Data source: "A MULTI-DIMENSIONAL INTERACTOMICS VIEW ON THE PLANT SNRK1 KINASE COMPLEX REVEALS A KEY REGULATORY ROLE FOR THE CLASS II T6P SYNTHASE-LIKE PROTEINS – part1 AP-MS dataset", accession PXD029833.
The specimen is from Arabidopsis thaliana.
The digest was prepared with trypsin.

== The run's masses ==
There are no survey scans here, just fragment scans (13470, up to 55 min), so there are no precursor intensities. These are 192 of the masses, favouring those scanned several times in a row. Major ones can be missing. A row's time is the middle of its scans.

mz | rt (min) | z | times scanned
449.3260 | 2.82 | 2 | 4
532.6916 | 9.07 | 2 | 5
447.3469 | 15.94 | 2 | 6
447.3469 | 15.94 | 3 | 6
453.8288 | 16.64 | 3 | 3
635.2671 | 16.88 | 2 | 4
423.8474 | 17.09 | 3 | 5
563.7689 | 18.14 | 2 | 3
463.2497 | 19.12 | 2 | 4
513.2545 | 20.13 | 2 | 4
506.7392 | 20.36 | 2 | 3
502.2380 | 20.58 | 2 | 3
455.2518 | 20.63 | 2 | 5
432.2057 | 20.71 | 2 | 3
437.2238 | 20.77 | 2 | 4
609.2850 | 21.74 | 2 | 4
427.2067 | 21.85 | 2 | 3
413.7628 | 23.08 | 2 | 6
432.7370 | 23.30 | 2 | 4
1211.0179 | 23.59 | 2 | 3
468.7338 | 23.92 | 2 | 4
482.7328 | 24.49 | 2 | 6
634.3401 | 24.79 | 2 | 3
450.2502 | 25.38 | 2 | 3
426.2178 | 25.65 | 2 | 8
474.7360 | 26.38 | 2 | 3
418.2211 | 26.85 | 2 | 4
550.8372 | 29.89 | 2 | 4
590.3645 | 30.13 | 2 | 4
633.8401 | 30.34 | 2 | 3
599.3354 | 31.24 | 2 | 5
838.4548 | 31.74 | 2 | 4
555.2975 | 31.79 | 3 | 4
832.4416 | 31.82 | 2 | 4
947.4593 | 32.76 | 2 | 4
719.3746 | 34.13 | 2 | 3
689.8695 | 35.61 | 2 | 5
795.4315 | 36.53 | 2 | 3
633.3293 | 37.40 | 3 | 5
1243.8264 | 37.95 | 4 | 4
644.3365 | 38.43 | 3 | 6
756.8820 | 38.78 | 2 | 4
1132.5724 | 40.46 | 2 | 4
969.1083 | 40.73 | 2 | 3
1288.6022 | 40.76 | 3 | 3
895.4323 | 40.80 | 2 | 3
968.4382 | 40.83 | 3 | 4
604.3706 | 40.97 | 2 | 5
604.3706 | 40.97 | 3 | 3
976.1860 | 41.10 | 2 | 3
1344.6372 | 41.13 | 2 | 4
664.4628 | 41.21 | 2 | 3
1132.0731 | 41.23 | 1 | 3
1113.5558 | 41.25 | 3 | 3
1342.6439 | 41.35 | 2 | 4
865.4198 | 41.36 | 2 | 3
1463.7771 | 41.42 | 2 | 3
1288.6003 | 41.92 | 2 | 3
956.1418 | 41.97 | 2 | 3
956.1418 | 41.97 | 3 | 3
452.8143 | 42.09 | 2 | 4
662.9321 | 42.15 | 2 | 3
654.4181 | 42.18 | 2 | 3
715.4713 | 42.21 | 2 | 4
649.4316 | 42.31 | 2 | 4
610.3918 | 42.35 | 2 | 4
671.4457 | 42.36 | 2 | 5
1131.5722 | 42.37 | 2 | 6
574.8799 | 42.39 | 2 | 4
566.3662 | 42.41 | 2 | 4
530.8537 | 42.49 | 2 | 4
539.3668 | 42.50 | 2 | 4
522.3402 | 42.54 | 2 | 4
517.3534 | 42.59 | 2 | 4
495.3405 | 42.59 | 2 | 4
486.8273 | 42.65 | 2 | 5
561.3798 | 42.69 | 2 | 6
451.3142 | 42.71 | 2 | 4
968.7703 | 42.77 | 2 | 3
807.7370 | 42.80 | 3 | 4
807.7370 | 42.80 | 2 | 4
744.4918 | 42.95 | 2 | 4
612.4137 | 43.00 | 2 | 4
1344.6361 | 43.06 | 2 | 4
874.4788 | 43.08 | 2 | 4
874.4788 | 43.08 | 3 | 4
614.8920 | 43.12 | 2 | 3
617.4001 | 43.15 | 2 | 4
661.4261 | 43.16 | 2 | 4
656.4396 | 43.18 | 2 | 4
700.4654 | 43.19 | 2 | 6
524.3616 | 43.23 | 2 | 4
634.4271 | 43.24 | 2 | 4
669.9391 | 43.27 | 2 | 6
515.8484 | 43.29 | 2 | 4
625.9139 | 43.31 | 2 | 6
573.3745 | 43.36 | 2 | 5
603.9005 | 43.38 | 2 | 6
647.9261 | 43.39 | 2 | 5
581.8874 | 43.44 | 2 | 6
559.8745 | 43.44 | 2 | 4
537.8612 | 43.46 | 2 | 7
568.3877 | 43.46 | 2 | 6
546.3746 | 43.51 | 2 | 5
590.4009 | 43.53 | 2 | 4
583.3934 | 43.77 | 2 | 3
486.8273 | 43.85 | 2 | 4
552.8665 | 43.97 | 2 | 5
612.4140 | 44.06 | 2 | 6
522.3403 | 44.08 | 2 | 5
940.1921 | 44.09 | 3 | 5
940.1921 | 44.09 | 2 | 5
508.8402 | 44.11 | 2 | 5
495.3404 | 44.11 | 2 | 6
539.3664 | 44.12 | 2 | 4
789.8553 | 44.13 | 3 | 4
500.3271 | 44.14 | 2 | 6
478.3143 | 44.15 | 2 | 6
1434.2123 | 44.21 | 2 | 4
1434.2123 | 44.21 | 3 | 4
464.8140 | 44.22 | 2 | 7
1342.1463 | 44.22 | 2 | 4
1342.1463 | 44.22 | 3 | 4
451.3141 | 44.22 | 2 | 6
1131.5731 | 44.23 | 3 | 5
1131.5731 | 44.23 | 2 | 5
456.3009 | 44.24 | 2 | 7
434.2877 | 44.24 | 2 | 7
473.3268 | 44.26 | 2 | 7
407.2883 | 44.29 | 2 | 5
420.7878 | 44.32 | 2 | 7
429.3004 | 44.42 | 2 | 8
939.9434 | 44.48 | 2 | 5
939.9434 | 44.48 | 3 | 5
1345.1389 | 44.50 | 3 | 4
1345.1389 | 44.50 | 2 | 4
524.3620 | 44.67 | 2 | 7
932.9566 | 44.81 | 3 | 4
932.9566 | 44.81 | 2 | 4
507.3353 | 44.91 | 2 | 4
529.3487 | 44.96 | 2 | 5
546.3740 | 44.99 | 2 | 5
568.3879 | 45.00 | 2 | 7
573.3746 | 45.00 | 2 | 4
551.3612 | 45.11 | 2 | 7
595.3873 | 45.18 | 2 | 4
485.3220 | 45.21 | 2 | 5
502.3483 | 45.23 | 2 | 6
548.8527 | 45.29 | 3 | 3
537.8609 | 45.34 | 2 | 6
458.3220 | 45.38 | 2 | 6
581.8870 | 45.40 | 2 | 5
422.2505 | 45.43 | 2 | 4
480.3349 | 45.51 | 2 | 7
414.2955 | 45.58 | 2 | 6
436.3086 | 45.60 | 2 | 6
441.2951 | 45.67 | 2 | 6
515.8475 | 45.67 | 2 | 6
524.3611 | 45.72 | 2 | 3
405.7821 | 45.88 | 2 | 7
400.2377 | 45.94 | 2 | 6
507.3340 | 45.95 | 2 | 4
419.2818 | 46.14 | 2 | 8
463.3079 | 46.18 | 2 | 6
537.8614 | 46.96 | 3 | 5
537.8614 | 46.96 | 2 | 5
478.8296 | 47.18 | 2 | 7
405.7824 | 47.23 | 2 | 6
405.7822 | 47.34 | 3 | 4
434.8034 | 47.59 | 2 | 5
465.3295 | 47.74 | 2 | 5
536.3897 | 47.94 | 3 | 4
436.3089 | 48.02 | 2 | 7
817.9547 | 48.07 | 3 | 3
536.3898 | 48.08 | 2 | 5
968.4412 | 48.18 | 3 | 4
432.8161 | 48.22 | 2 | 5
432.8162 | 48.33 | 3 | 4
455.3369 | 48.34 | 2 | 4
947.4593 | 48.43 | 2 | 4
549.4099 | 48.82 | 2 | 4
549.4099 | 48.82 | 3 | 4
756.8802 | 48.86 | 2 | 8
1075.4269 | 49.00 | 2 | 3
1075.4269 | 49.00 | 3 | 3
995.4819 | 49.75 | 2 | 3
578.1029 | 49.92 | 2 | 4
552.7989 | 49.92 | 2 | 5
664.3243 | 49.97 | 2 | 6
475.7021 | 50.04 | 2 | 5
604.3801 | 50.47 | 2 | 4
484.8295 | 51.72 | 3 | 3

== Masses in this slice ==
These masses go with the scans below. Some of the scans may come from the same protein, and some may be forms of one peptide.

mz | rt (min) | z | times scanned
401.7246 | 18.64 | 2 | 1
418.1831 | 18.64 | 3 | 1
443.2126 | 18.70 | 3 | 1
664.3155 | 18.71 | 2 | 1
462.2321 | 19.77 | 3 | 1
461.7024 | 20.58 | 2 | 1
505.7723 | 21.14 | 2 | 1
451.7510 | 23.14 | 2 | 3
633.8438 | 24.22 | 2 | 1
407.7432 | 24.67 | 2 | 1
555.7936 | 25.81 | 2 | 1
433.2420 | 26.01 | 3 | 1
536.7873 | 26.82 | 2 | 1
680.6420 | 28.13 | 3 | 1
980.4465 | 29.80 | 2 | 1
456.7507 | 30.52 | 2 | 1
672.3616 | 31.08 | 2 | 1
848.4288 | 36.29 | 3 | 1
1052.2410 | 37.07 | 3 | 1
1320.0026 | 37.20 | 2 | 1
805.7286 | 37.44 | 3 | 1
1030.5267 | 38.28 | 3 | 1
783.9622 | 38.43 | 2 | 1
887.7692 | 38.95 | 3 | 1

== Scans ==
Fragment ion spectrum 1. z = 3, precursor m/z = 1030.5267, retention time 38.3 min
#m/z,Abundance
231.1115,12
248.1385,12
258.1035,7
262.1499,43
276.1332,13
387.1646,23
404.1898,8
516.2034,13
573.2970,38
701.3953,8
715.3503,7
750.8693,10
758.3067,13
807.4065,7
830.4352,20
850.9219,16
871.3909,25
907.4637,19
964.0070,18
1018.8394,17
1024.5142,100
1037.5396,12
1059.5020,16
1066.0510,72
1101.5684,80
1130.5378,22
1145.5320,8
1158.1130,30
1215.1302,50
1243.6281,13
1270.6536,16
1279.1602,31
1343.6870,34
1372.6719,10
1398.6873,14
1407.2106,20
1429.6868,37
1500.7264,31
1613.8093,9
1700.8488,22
Labelled peaks:
y2: 262.1499
y5: 573.2970
y6: 701.3953
y7: 830.4352
y9: 1059.5020
y10: 1130.5378
y11: 1243.6281
y12: 1372.6719
y13: 1429.6868
y13++: 715.3503
y14: 1500.7264
y14++: 750.8693
y15: 1613.8093
y15++: 807.4065
y16: 1700.8488
y16++: 850.9219
y17++: 907.4637
y18++: 964.0070
y19++: 1037.5396
y20++: 1066.0510
y21++: 1101.5684
y22++: 1158.1130
y23++: 1215.1302
y24++: 1279.1602
y25++: 1343.6870
b2: 276.1332
b3: 404.1898
y24-NH3++: 1270.6536
b3-NH3: 387.1646
b4-NH3: 516.2034
b6-NH3: 758.3067
b7-NH3: 871.3909
b10-H2O: 1145.5320
a2: 248.1385
precursor-H2O+++: 1024.5142
Proposed peptide: QFQEQNLAGFLLSLAGELANDEKPVDSR
Conf.: 0.99

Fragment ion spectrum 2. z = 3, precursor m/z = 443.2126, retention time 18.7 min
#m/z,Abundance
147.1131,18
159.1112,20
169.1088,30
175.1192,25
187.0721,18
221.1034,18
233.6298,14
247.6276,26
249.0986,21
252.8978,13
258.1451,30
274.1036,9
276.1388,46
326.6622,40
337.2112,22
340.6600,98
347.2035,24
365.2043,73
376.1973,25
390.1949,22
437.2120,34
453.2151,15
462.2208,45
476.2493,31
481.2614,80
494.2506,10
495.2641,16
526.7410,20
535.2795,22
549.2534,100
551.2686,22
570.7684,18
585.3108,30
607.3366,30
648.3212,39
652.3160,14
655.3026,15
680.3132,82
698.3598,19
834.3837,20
Labelled peaks:
y1: 147.1131
y4: 462.2208
y5: 549.2534
y6: 648.3212
y8: 834.3837
b3: 365.2043
b4: 494.2506
b4++: 247.6276
b5: 551.2686
b5++: 276.1388
b6: 680.3132
b6++: 340.6600
b7++: 390.1949
b10++: 526.7410
y2-H2O: 258.1451
b9-H2O++: 453.2151
a3: 337.2112
a6: 652.3160
precursor-H2O+++: 437.2120
int(EG): 187.0721
int(SGE): 274.1036
Proposed peptide: RAHEGEVSGEEK
Conf.: 0.99

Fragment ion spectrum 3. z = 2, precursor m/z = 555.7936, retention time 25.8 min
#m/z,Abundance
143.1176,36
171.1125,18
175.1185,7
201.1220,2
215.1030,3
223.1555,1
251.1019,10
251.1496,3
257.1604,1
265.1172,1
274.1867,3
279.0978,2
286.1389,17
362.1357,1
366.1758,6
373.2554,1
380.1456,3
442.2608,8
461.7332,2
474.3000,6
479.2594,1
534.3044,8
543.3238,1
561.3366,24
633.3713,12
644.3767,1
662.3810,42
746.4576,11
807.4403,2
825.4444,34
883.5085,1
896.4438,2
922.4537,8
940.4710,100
Labelled peaks:
y1: 175.1185
y2: 274.1867
y3: 373.2554
y4: 474.3000
y5: 561.3366
y6: 662.3810
y7: 825.4444
y8: 940.4710
b2: 171.1125
b3: 286.1389
y2-NH3: 257.1604
y5-H2O: 543.3238
y6-H2O: 644.3767
y7-H2O: 807.4403
y8-H2O: 922.4537
y8-H2O++: 461.7332
a2: 143.1176
int(TV): 201.1220
int(VD): 215.1030
int(DY-CO): 251.1019
int(YT): 265.1172
int(DY): 279.0978
int(DYT-H2O): 362.1357
int(DYT): 380.1456
Proposed peptide: AVDYTSTVVR
Conf.: 0.99

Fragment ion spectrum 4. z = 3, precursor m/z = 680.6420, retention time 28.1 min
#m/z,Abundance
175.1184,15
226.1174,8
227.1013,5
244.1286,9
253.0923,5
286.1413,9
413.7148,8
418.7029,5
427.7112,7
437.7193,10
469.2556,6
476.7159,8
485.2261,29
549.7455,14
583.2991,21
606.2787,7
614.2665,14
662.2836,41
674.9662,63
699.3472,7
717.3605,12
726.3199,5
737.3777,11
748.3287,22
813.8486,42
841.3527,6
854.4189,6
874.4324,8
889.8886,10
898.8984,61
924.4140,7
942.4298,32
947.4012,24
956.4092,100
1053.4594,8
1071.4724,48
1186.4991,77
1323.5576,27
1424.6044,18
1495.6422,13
Labelled peaks:
y1: 175.1184
y3: 469.2556
y4: 583.2991
y7: 942.4298
y8: 1071.4724
y9: 1186.4991
y10: 1323.5576
y10++: 662.2836
y11: 1424.6044
y12: 1495.6422
y12++: 748.3287
y13++: 813.8486
y15++: 898.8984
y16++: 956.4092
b2: 244.1286
b7: 717.3605
b8: 854.4189
b8++: 427.7112
b9++: 485.2261
b10++: 549.7455
b11++: 614.2665
y7-H2O: 924.4140
y8-H2O: 1053.4594
y15-H2O++: 889.8886
y16-H2O++: 947.4012
b2-H2O: 226.1174
b2-NH3: 227.1013
b7-H2O: 699.3472
b8-H2O++: 418.7029
b9-NH3++: 476.7159
precursor-NH3+++: 674.9662
int(HD): 253.0923
int(DGL): 286.1413
Proposed peptide: KDGLMATHDEETENFFR
Conf.: 0.99

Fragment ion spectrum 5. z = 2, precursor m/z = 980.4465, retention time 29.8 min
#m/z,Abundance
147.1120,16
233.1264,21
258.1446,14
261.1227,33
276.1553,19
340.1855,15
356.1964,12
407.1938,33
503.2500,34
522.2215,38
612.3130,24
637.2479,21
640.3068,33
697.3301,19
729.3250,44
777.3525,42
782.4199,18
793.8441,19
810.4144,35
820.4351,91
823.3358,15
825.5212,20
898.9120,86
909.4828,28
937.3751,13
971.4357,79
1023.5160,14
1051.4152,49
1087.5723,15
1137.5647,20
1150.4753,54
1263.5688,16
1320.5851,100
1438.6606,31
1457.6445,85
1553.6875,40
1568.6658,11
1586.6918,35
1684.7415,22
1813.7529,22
Labelled peaks:
y1: 147.1120
y2: 276.1553
y3: 407.1938
y4: 522.2215
y5: 637.2479
y6: 823.3358
y7: 937.3751
y8: 1051.4152
y9: 1150.4753
y10: 1263.5688
y11: 1320.5851
y12: 1457.6445
y12++: 729.3250
y13: 1586.6918
y13++: 793.8441
y15++: 898.9120
b2: 261.1227
b4: 503.2500
b5: 640.3068
b6: 697.3301
b7: 810.4144
b8: 909.4828
b9: 1023.5160
b10: 1137.5647
b12: 1438.6606
b13: 1553.6875
b13++: 777.3525
b14: 1684.7415
b15: 1813.7529
y2-H2O: 258.1446
y13-H2O: 1568.6658
b3-H2O: 356.1964
a2: 233.1264
a5: 612.3130
a7: 782.4199
precursor-H2O++: 971.4357
int(PIE): 340.1855
Proposed peptide: YPIEHGIVNNWDDMEK
Conf.: 0.99

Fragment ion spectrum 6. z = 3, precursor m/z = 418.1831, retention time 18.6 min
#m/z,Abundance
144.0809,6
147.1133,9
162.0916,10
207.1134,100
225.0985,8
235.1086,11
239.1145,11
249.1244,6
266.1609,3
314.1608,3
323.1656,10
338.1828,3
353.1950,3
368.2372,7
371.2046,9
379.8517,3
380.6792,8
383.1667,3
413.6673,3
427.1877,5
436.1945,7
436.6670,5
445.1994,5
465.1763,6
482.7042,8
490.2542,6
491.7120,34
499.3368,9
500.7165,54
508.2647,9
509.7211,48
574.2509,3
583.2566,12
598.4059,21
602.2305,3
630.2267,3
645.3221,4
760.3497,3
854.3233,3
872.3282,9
Labelled peaks:
y1: 147.1133
y3: 371.2046
y4: 508.2647
y5: 645.3221
y5++: 323.1656
y6: 760.3497
y6++: 380.6792
y7++: 445.1994
y8++: 509.7211
y9++: 583.2566
b2: 235.1086
y2-H2O: 266.1609
y3-H2O: 353.1950
y4-H2O: 490.2542
y5-H2O++: 314.1608
y7-H2O++: 436.1945
y8-H2O++: 500.7165
y9-H2O++: 574.2509
a2: 207.1134
int(HS): 225.0985
Proposed peptide: SFEEDHHSHK
Conf.: 0.99

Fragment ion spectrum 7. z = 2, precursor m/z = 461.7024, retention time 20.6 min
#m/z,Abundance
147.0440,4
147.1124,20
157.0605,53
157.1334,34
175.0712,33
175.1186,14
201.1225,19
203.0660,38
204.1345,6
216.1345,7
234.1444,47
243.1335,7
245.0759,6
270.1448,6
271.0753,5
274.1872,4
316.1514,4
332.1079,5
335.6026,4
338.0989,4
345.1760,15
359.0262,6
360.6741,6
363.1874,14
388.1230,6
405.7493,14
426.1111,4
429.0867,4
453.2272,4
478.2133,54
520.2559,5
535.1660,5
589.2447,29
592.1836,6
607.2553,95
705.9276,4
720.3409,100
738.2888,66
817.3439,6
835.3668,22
Labelled peaks:
y1: 147.1124
y2: 234.1444
y3: 363.1874
y4: 478.2133
y5: 607.2553
y6: 720.3409
y6++: 360.6741
y7: 835.3668
b2: 203.0660
b3: 316.1514
y2-H2O: 216.1345
y3-H2O: 345.1760
y5-H2O: 589.2447
a2: 175.0712
int(LE): 243.1335
int(ED): 245.0759
int(DES): 332.1079
Proposed peptide: SDLEDESK
Conf.: 0.99

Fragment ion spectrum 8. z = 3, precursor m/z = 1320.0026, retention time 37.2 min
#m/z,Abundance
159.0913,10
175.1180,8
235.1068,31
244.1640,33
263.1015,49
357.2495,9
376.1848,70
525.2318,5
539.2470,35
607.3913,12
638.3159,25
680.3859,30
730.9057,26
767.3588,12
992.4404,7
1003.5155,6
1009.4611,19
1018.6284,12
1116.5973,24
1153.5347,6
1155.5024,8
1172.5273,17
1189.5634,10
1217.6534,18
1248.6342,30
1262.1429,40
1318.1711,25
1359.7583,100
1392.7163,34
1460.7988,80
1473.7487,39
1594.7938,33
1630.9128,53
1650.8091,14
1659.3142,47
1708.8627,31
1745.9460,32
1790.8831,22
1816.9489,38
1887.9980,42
Labelled peaks:
y2: 244.1640
y3: 357.2495
y5: 607.3913
y9: 1018.6284
y12: 1359.7583
y12++: 680.3859
y13: 1460.7988
y13++: 730.9057
y15: 1630.9128
y16: 1745.9460
y17: 1816.9489
y18: 1887.9980
y24++: 1262.1429
y27++: 1473.7487
y29++: 1594.7938
y30++: 1659.3142
y31++: 1708.8627
b2: 263.1015
b3: 376.1848
b4: 539.2470
b5: 638.3159
b6: 767.3588
b8: 1009.4611
b9: 1172.5273
y30-NH3++: 1650.8091
b8-NH3: 992.4404
b9-NH3: 1155.5024
a2: 235.1068
W immonium: 159.0913
Proposed peptide: DFIYVENQYFLGSSFAWAADGITPEDINALHLIPK isolated at M+3
Conf.: 0.90

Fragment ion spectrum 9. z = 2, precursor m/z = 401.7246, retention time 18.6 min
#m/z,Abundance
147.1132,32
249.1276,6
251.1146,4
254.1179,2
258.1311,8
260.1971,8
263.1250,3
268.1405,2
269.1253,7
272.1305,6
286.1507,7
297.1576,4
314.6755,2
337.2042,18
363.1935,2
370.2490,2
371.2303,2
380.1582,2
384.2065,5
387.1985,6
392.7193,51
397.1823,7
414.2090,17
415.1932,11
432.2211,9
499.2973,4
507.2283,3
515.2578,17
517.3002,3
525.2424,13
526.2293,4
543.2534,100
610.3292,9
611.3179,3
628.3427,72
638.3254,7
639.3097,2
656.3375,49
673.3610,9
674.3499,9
Labelled peaks:
y1: 147.1132
y2: 260.1971
y5: 517.3002
y6++: 337.2042
b2: 286.1507
b3: 415.1932
b5: 543.2534
b5++: 272.1305
b6: 656.3375
y4-NH3: 371.2303
b2-H2O: 268.1405
b2-NH3: 269.1253
b3-H2O: 397.1823
b5-H2O: 525.2424
b5-NH3: 526.2293
b5-H2O++: 263.1250
b6-H2O: 638.3254
b6-NH3: 639.3097
a3: 387.1985
a5: 515.2578
a6: 628.3427
precursor-H2O++: 392.7193
int(REAG): 414.2090
Proposed peptide: EREAGIK
Conf.: 0.55

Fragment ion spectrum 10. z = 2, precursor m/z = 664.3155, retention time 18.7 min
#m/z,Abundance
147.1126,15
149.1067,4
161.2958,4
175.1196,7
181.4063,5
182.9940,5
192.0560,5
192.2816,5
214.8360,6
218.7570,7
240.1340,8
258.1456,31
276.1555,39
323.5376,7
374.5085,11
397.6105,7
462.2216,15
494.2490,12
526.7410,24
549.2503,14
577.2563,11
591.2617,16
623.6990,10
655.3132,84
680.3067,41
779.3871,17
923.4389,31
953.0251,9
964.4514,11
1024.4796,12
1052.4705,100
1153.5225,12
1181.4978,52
The same neutral mass as scan 2, in a different charge state and at about the same time. The peaks in common include scan 2's b4, b6, b10++, y1, y4 and y5.
Labelled peaks:
y1: 147.1126
y2: 276.1555
y4: 462.2216
y5: 549.2503
b4: 494.2490
b6: 680.3067
b7: 779.3871
b9: 923.4389
b10: 1052.4705
b10++: 526.7410
b11: 1181.4978
b11++: 591.2617
y2-H2O: 258.1456
y11-H2O: 1153.5225
y11-H2O++: 577.2563
a10: 1024.4796
precursor-H2O++: 655.3132
Proposed peptide: RAHEGEVSGEEK
Conf.: 0.99

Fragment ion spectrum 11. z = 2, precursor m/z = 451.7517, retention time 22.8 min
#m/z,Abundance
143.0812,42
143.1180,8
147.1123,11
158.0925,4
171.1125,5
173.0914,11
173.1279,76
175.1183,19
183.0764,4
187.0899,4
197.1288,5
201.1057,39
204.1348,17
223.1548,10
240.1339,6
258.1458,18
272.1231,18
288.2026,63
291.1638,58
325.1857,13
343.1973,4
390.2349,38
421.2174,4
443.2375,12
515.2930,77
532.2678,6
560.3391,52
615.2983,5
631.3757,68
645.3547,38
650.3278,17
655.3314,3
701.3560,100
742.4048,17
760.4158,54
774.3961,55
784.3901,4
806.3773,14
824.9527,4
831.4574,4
Labelled peaks:
y1: 147.1123
y2: 204.1348
y3: 291.1638
y4: 390.2349
y6: 560.3391
y7: 631.3757
y8: 760.4158
y9: 831.4574
b2: 143.0812
b3: 272.1231
y8-H2O: 742.4048
precursor-NH3++: 443.2375
Proposed peptide: AAEAGLVSGK
Conf.: 0.99

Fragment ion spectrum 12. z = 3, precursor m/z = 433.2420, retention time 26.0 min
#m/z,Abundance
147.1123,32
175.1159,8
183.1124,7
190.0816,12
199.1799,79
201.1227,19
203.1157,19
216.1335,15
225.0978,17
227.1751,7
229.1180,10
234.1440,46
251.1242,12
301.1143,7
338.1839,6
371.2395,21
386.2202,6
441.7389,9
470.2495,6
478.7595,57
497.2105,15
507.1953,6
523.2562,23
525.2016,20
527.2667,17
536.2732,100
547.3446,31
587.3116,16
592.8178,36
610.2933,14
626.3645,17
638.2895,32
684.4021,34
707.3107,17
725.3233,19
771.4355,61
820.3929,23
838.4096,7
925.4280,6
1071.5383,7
Labelled peaks: none
Proposed peptide: no peptide assigned

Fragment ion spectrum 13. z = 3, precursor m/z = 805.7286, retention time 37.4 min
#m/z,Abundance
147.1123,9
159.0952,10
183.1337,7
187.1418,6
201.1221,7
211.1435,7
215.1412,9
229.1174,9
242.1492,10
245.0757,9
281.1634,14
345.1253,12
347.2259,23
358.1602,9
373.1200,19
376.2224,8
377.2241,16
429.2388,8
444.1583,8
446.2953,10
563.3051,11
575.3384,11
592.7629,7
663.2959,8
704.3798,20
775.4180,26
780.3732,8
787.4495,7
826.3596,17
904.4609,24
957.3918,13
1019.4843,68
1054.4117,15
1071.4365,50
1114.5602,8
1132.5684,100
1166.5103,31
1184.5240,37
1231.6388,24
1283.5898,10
Labelled peaks:
y1: 147.1123
y3: 347.2259
y4: 446.2953
y5: 575.3384
y6: 704.3798
y7: 775.4180
y8: 904.4609
y9: 1019.4843
y10: 1132.5684
y11: 1231.6388
b2: 215.1412
b6: 663.2959
b7: 826.3596
b8: 957.3918
b9: 1071.4365
b10: 1184.5240
b11: 1283.5898
y10-H2O: 1114.5602
b9-NH3: 1054.4117
b10-H2O: 1166.5103
a2: 187.1418
int(SI): 201.1221
int(LD): 229.1174
int(DE): 245.0757
int(LDE): 358.1602
Proposed peptide: ITGFDEYMNLVLDEAEEVSIK
Conf.: 0.99

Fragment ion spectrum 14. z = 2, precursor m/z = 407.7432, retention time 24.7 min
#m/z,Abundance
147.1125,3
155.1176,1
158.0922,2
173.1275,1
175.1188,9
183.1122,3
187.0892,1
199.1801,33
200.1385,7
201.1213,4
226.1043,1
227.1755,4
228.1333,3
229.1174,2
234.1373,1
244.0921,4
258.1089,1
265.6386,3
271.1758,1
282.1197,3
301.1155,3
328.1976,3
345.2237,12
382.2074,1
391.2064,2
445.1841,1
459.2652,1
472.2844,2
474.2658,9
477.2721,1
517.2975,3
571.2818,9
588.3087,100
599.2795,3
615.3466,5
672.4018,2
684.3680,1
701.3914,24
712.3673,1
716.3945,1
Labelled peaks:
y1: 175.1188
y3: 345.2237
y4: 474.2658
y5: 588.3087
y6: 701.3914
b2: 227.1755
y1-NH3: 158.0922
y2-NH3: 271.1758
y3-NH3: 328.1976
y5-NH3: 571.2818
y6-NH3: 684.3680
a2: 199.1801
int(IN-CO): 200.1385
int(IN): 228.1333
int(NE): 244.0921
int(NEG): 301.1155
Proposed peptide: LINEGLR
Conf.: 0.98

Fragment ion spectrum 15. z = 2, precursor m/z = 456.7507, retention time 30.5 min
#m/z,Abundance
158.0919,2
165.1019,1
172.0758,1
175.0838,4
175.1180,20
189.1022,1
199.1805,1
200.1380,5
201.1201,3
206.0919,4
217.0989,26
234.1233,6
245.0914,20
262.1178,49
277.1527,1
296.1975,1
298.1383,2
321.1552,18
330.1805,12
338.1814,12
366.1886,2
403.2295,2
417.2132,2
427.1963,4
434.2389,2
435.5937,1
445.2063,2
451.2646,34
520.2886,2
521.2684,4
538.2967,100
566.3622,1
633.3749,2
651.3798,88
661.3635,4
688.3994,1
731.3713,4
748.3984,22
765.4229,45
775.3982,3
Labelled peaks:
y1: 175.1180
y2: 338.1814
y3: 451.2646
y4: 538.2967
y5: 651.3798
y6: 765.4229
b2: 262.1178
y1-NH3: 158.0919
y2-NH3: 321.1552
y3-NH3: 434.2389
y4-H2O: 520.2886
y4-NH3: 521.2684
y5-H2O: 633.3749
y6-NH3: 748.3984
b2-NH3: 245.0914
b4-NH3: 445.2063
a2: 234.1233
int(LY): 277.1527
Proposed peptide: FNISLYR
Conf.: 0.99

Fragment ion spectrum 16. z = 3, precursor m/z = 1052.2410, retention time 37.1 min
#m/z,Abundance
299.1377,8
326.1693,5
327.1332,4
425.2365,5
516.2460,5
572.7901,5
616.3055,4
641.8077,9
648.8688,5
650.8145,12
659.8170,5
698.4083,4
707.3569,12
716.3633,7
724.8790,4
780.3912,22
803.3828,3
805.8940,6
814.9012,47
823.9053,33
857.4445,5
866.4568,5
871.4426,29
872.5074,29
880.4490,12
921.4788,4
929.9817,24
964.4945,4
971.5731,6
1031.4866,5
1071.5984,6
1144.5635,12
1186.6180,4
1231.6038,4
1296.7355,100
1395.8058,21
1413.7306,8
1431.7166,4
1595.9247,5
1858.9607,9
Labelled peaks:
y8: 872.5074
y9: 971.5731
y12: 1296.7355
y12++: 648.8688
y13: 1395.8058
y13++: 698.4083
y15: 1595.9247
b7: 803.3828
b9: 1031.4866
b9++: 516.2460
b10: 1144.5635
b10++: 572.7901
b11: 1231.6038
b11++: 616.3055
b12++: 659.8170
b13: 1431.7166
b13++: 716.3633
b14++: 780.3912
b15++: 823.9053
b16++: 880.4490
b17: 1858.9607
b17++: 929.9817
b12-H2O++: 650.8145
b13-H2O++: 707.3569
b15-H2O++: 814.9012
b16-H2O++: 871.4426
b17-NH3++: 921.4788
int(PDI): 326.1693
int(IVPD): 425.2365
Proposed peptide: TQHDAHLDLLSSLQSIVPDIVPSLDLSLK
Conf.: 0.90

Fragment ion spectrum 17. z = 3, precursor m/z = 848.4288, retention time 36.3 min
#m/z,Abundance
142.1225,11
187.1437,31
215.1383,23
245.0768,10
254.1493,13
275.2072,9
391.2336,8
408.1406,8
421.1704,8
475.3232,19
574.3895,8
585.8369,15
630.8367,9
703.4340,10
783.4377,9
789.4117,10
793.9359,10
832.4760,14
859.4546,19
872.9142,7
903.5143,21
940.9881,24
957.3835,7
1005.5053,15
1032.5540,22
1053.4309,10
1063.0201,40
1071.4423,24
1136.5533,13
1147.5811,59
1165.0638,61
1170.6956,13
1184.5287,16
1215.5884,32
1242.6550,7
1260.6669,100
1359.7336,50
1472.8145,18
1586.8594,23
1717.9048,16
Compared with scan 13, this peptide measures about 128.10 Da heavier. The peaks in common include that scan's b2, b9 and b10. Moved by the same mass: scan 13's y1 to 275.2072 (y2 here), y3 to 475.3232 (y4 here), y4 to 574.3895 (y5 here), y5 to 703.4340 (y6 here), y6 to 832.4760 (y7 here).
Labelled peaks:
y2: 275.2072
y4: 475.3232
y5: 574.3895
y6: 703.4340
y7: 832.4760
y8: 903.5143
y9: 1032.5540
y10: 1147.5811
y11: 1260.6669
y11++: 630.8367
y12: 1359.7336
y13: 1472.8145
y14: 1586.8594
y14++: 793.9359
y15: 1717.9048
y15++: 859.4546
y16++: 940.9881
y17++: 1005.5053
y18++: 1063.0201
y19++: 1136.5533
y20++: 1165.0638
y21++: 1215.5884
b2: 215.1383
b9: 1071.4423
b10: 1184.5287
y11-H2O: 1242.6550
b3-H2O: 254.1493
b9-H2O: 1053.4309
a2: 187.1437
int(DE): 245.0768
int(DEY): 408.1406
int(TGFD): 421.1704
Proposed peptide: ITGFDEYMNLVLDEAEEVSIKK
Conf.: 0.90

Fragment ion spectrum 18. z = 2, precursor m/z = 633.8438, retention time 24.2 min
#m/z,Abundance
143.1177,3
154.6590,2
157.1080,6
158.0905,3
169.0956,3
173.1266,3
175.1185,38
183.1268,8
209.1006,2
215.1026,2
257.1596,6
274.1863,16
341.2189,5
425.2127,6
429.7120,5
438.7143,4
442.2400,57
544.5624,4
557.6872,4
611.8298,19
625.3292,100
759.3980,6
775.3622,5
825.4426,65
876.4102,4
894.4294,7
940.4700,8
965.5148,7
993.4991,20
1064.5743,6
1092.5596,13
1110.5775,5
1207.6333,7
Against scan 3, the neutral mass is about 156.10 Da heavier. Shared peaks include that scan's y1, y2, y7 and y8. Shifted by that mass: that scan's b3 to 442.2400 (b4 here).
Labelled peaks:
y1: 175.1185
y2: 274.1863
y7: 825.4426
y8: 940.4700
y10: 1110.5775
b4: 442.2400
b8: 894.4294
b9: 993.4991
b10: 1092.5596
y1-H2O: 157.1080
y1-NH3: 158.0905
y2-NH3: 257.1596
b4-NH3: 425.2127
b8-H2O++: 438.7143
a10: 1064.5743
precursor-NH3++: 625.3292
int(VD): 215.1026
Proposed peptide: RAVDYTSTVVR
Conf.: 0.99

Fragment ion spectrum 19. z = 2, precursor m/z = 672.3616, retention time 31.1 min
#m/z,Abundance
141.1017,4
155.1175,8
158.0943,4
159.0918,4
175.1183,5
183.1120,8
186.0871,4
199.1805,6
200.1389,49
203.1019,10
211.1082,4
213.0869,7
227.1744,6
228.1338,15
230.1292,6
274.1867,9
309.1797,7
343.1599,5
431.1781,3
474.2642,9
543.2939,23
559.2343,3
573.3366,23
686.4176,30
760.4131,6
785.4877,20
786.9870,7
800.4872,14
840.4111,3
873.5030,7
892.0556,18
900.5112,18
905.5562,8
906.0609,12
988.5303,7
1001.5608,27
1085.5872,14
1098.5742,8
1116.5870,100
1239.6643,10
Labelled peaks:
y1: 175.1183
y2: 274.1867
y4: 474.2642
y5: 573.3366
y6: 686.4176
y7: 785.4877
y8: 900.5112
y9: 1001.5608
y10: 1116.5870
b2: 228.1338
b3: 343.1599
b5: 559.2343
y1-NH3: 158.0943
y10-H2O: 1098.5742
b2-NH3: 211.1082
a2: 200.1389
int(DTDV): 431.1781
Proposed peptide: NIDTDVIVAEVR
Conf.: 0.99

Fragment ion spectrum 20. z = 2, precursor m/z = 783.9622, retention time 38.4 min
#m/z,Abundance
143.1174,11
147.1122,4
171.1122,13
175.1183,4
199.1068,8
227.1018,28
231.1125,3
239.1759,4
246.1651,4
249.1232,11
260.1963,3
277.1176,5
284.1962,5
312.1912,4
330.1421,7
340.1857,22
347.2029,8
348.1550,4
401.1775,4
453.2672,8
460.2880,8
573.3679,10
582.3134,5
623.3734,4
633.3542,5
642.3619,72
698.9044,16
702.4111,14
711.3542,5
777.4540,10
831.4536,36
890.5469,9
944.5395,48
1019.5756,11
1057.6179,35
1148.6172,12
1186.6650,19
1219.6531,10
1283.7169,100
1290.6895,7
Labelled peaks:
y1: 175.1183
y3: 347.2029
y4: 460.2880
y5: 573.3679
y6: 702.4111
y7: 831.4536
y8: 944.5395
y9: 1057.6179
y10: 1186.6650
y11: 1283.7169
y11++: 642.3619
y12++: 698.9044
b2: 171.1122
b3: 284.1962
b6: 623.3734
y11-H2O++: 633.3542
a2: 143.1174
int(PE-CO): 199.1068
int(PE): 227.1018
int(LPE): 340.1857
int(ILPE): 453.2672
int(PEILE): 582.3134
int(PEILEE): 711.3542
Proposed peptide: GILPEILEELLTAR
Conf.: 0.99
Probably mixed in: EFAAEEISSMVLIK [z=2] - y1 147.1122, y2 260.1963, b2 277.1176, b3 348.1550, y7 777.4540, y9 1019.5756, y10 1148.6172, y11 1219.6531, y12 1290.6895

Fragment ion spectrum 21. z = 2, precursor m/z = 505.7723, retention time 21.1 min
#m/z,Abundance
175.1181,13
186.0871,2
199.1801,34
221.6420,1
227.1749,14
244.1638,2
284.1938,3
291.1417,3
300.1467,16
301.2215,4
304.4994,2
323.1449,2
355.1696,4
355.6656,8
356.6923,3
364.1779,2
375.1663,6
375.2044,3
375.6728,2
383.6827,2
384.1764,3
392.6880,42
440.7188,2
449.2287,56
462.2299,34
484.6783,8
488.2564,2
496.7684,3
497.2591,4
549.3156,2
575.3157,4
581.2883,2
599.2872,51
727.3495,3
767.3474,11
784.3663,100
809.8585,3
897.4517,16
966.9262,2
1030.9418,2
Labelled peaks:
y1: 175.1181
y3: 375.2044
y4: 462.2299
y5: 599.2872
y5++: 300.1467
y6: 727.3495
y6++: 364.1779
y7: 784.3663
y7++: 392.6880
y8: 897.4517
y8++: 449.2287
b2: 227.1749
b3: 284.1938
b5: 549.3156
y5-H2O++: 291.1417
y6-H2O++: 355.1696
y6-NH3++: 355.6656
y7-NH3: 767.3474
y7-H2O++: 383.6827
y7-NH3++: 384.1764
y8-NH3++: 440.7188
a2: 199.1801
precursor-H2O++: 496.7684
precursor-NH3++: 497.2591
int(GQ): 186.0871
int(GQH): 323.1449
Proposed peptide: LLGQHSAER
Conf.: 0.99

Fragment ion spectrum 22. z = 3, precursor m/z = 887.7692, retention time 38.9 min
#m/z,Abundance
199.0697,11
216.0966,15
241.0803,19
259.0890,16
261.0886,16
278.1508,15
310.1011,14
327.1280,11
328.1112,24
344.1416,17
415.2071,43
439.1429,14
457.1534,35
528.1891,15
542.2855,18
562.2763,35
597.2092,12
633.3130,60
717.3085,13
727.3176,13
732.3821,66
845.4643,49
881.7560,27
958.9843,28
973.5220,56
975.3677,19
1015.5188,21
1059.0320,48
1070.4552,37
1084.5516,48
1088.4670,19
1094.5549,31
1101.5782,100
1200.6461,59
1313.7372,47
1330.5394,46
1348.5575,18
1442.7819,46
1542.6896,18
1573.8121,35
Labelled peaks:
y2: 278.1508
y3: 415.2071
y4: 562.2763
y5: 633.3130
y6: 732.3821
y7: 845.4643
y8: 973.5220
y9: 1101.5782
y10: 1200.6461
y11: 1313.7372
y12: 1442.7819
y13: 1573.8121
y16++: 958.9843
y17++: 1015.5188
y18++: 1059.0320
y19++: 1094.5549
b2: 216.0966
b10: 1088.4670
b12: 1348.5575
y9-NH3: 1084.5516
b2-NH3: 199.0697
b3-H2O: 327.1280
b3-NH3: 328.1112
b4-NH3: 457.1534
b5-NH3: 528.1891
b7-H2O: 727.3176
b10-H2O: 1070.4552
b12-H2O: 1330.5394
b14-H2O: 1542.6896
precursor-H2O+++: 881.7560
int(EE-H2O): 241.0803
int(EE): 259.0890
int(ME): 261.0886
int(IDD): 344.1416
Proposed peptide: QSEEASIDDLMELVQQIVAFHMK
Conf.: 0.99

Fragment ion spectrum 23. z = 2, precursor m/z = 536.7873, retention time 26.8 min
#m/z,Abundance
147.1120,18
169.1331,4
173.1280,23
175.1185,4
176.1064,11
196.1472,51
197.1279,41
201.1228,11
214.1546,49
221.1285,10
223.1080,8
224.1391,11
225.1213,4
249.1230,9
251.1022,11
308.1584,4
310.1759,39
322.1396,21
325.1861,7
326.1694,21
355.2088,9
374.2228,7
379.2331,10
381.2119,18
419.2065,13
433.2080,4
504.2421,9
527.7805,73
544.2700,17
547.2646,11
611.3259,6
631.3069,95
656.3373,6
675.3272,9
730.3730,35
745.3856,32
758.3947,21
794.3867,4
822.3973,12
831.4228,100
Labelled peaks:
y1: 147.1120
y2: 310.1759
y3: 381.2119
y4: 544.2700
y5: 631.3069
y6: 730.3730
y7: 831.4228
b2-H2O: 224.1391
b2-NH3: 225.1213
b3-H2O: 325.1861
b3-NH3: 326.1694
b6-NH3: 675.3272
b7-H2O: 745.3856
a2: 214.1546
precursor-H2O++: 527.7805
int(TV-CO): 173.1280
int(TV): 201.1228
int(SY-CO): 223.1080
int(SY): 251.1022
int(SYA): 322.1396
Proposed peptide: QITVSYAYK
Conf.: 0.99

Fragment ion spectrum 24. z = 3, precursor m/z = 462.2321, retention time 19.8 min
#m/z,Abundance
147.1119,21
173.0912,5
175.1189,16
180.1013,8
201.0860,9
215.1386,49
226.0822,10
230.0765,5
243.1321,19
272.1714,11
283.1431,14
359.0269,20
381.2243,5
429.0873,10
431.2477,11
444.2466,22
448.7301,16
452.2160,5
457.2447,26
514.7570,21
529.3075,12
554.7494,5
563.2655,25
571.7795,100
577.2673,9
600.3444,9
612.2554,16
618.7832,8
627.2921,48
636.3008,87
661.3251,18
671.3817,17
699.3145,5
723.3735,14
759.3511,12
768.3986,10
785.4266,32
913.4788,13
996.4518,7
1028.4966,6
Labelled peaks:
y1: 147.1119
y4: 444.2466
y5: 600.3444
y6: 671.3817
y7: 785.4266
y8: 913.4788
y8++: 457.2447
y9: 1028.4966
y9++: 514.7570
y10++: 571.7795
y11++: 636.3008
b2: 243.1321
y7-NH3: 768.3986
y8-NH3++: 448.7301
y10-NH3++: 563.2655
y11-H2O++: 627.2921
a2: 215.1386
int(AE-CO): 173.0912
int(AE): 201.0860
int(ND): 230.0765
Proposed peptide: LENDQNARPAEK
Conf.: 0.99

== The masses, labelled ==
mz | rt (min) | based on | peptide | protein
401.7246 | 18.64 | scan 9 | EREAGIK (uncertain) | -
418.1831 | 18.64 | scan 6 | SFEEDHHSHK | At2g02160
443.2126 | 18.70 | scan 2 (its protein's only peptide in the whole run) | RAHEGEVSGEEK | hypothetical protein (A0A7G2E2D3) (rests on one peptide)
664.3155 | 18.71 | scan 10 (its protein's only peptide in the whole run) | RAHEGEVSGEEK | hypothetical protein (A0A7G2E2D3) (rests on one peptide)
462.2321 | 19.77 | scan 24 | LENDQNARPAEK | MTA
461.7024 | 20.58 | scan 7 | SDLEDESK | CBF1-interacting co-repressor CIR N-terminal domain-containing protein (A0A654F1U4)
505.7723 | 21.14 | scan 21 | LLGQHSAER | Splicing factor 3B subunit 4 (A0A7G2E980)
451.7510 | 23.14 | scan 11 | AAEAGLVSGK | PLDALPHA1 (or a close relative)
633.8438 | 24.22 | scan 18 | RAVDYTSTVVR | FY
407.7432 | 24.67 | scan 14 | LINEGLR | MTA (or a close relative)
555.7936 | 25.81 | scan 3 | AVDYTSTVVR | FY
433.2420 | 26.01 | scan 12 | unknown | -
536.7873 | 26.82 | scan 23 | QITVSYAYK | Splicing factor 3B subunit 4 (A0A7G2E980)
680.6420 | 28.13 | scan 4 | KDGLMATHDEETENFFR | PLDALPHA1 (or a close relative)
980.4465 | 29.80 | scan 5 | YPIEHGIVNNWDDMEK | ACT1 (or a close relative)
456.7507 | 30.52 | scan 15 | FNISLYR | 60S ribosomal export protein NMD3 (A0A7G2EB84)
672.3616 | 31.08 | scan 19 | NIDTDVIVAEVR | MTA
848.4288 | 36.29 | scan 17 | ITGFDEYMNLVLDEAEEVSIKK | PCP
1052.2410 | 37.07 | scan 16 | TQHDAHLDLLSSLQSIVPDIVPSLDLSLK | MTA
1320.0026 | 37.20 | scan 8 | DFIYVENQYFLGSSFAWAADGITPEDINALHLIPK isolated at M+3 | PLDALPHA1
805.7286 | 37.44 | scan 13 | ITGFDEYMNLVLDEAEEVSIK | PCP
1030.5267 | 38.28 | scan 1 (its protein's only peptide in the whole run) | QFQEQNLAGFLLSLAGELANDEKPVDSR | KPNB1 (rests on one peptide)
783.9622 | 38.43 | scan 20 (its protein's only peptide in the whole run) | GILPEILEELLTAR | POLD1 (rests on one peptide)
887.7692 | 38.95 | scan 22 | QSEEASIDDLMELVQQIVAFHMK | RPN1A

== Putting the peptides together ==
- Scans 3 and 18: 2 peptides of Flowering time control protein FY (FY, Q6NLV4). These scans cover residues 59-69 of its 647 residues.
- Scans 4, 8 and 11: 3 peptides of Phospholipase D alpha 1 (PLDALPHA1, Q38882). These scans cover residues 284-300, 485-494 and 515-549 of its 810 residues. 2 of the peptides could also come from a close relative.
- Scans 13 and 17: 2 peptides of Small nuclear ribonucleoprotein E (PCP, Q9ZV45). These scans cover residues 43-64 of its 88 residues.
- Scans 14, 16, 19 and 24: 4 peptides of N(6)-adenosine-methyltransferase MT-A70-like (MTA, O82486). These scans cover residues 26-54, 148-159, 583-594 and 642-648 of its 685 residues. 1 of the peptides could also come from a close relative.
- Scans 21 and 23: 2 peptides of Splicing factor 3B subunit 4 (AT9943_LOCUS7050, A0A7G2E980). These scans cover residues 397-405 and 567-575 of its 761 residues.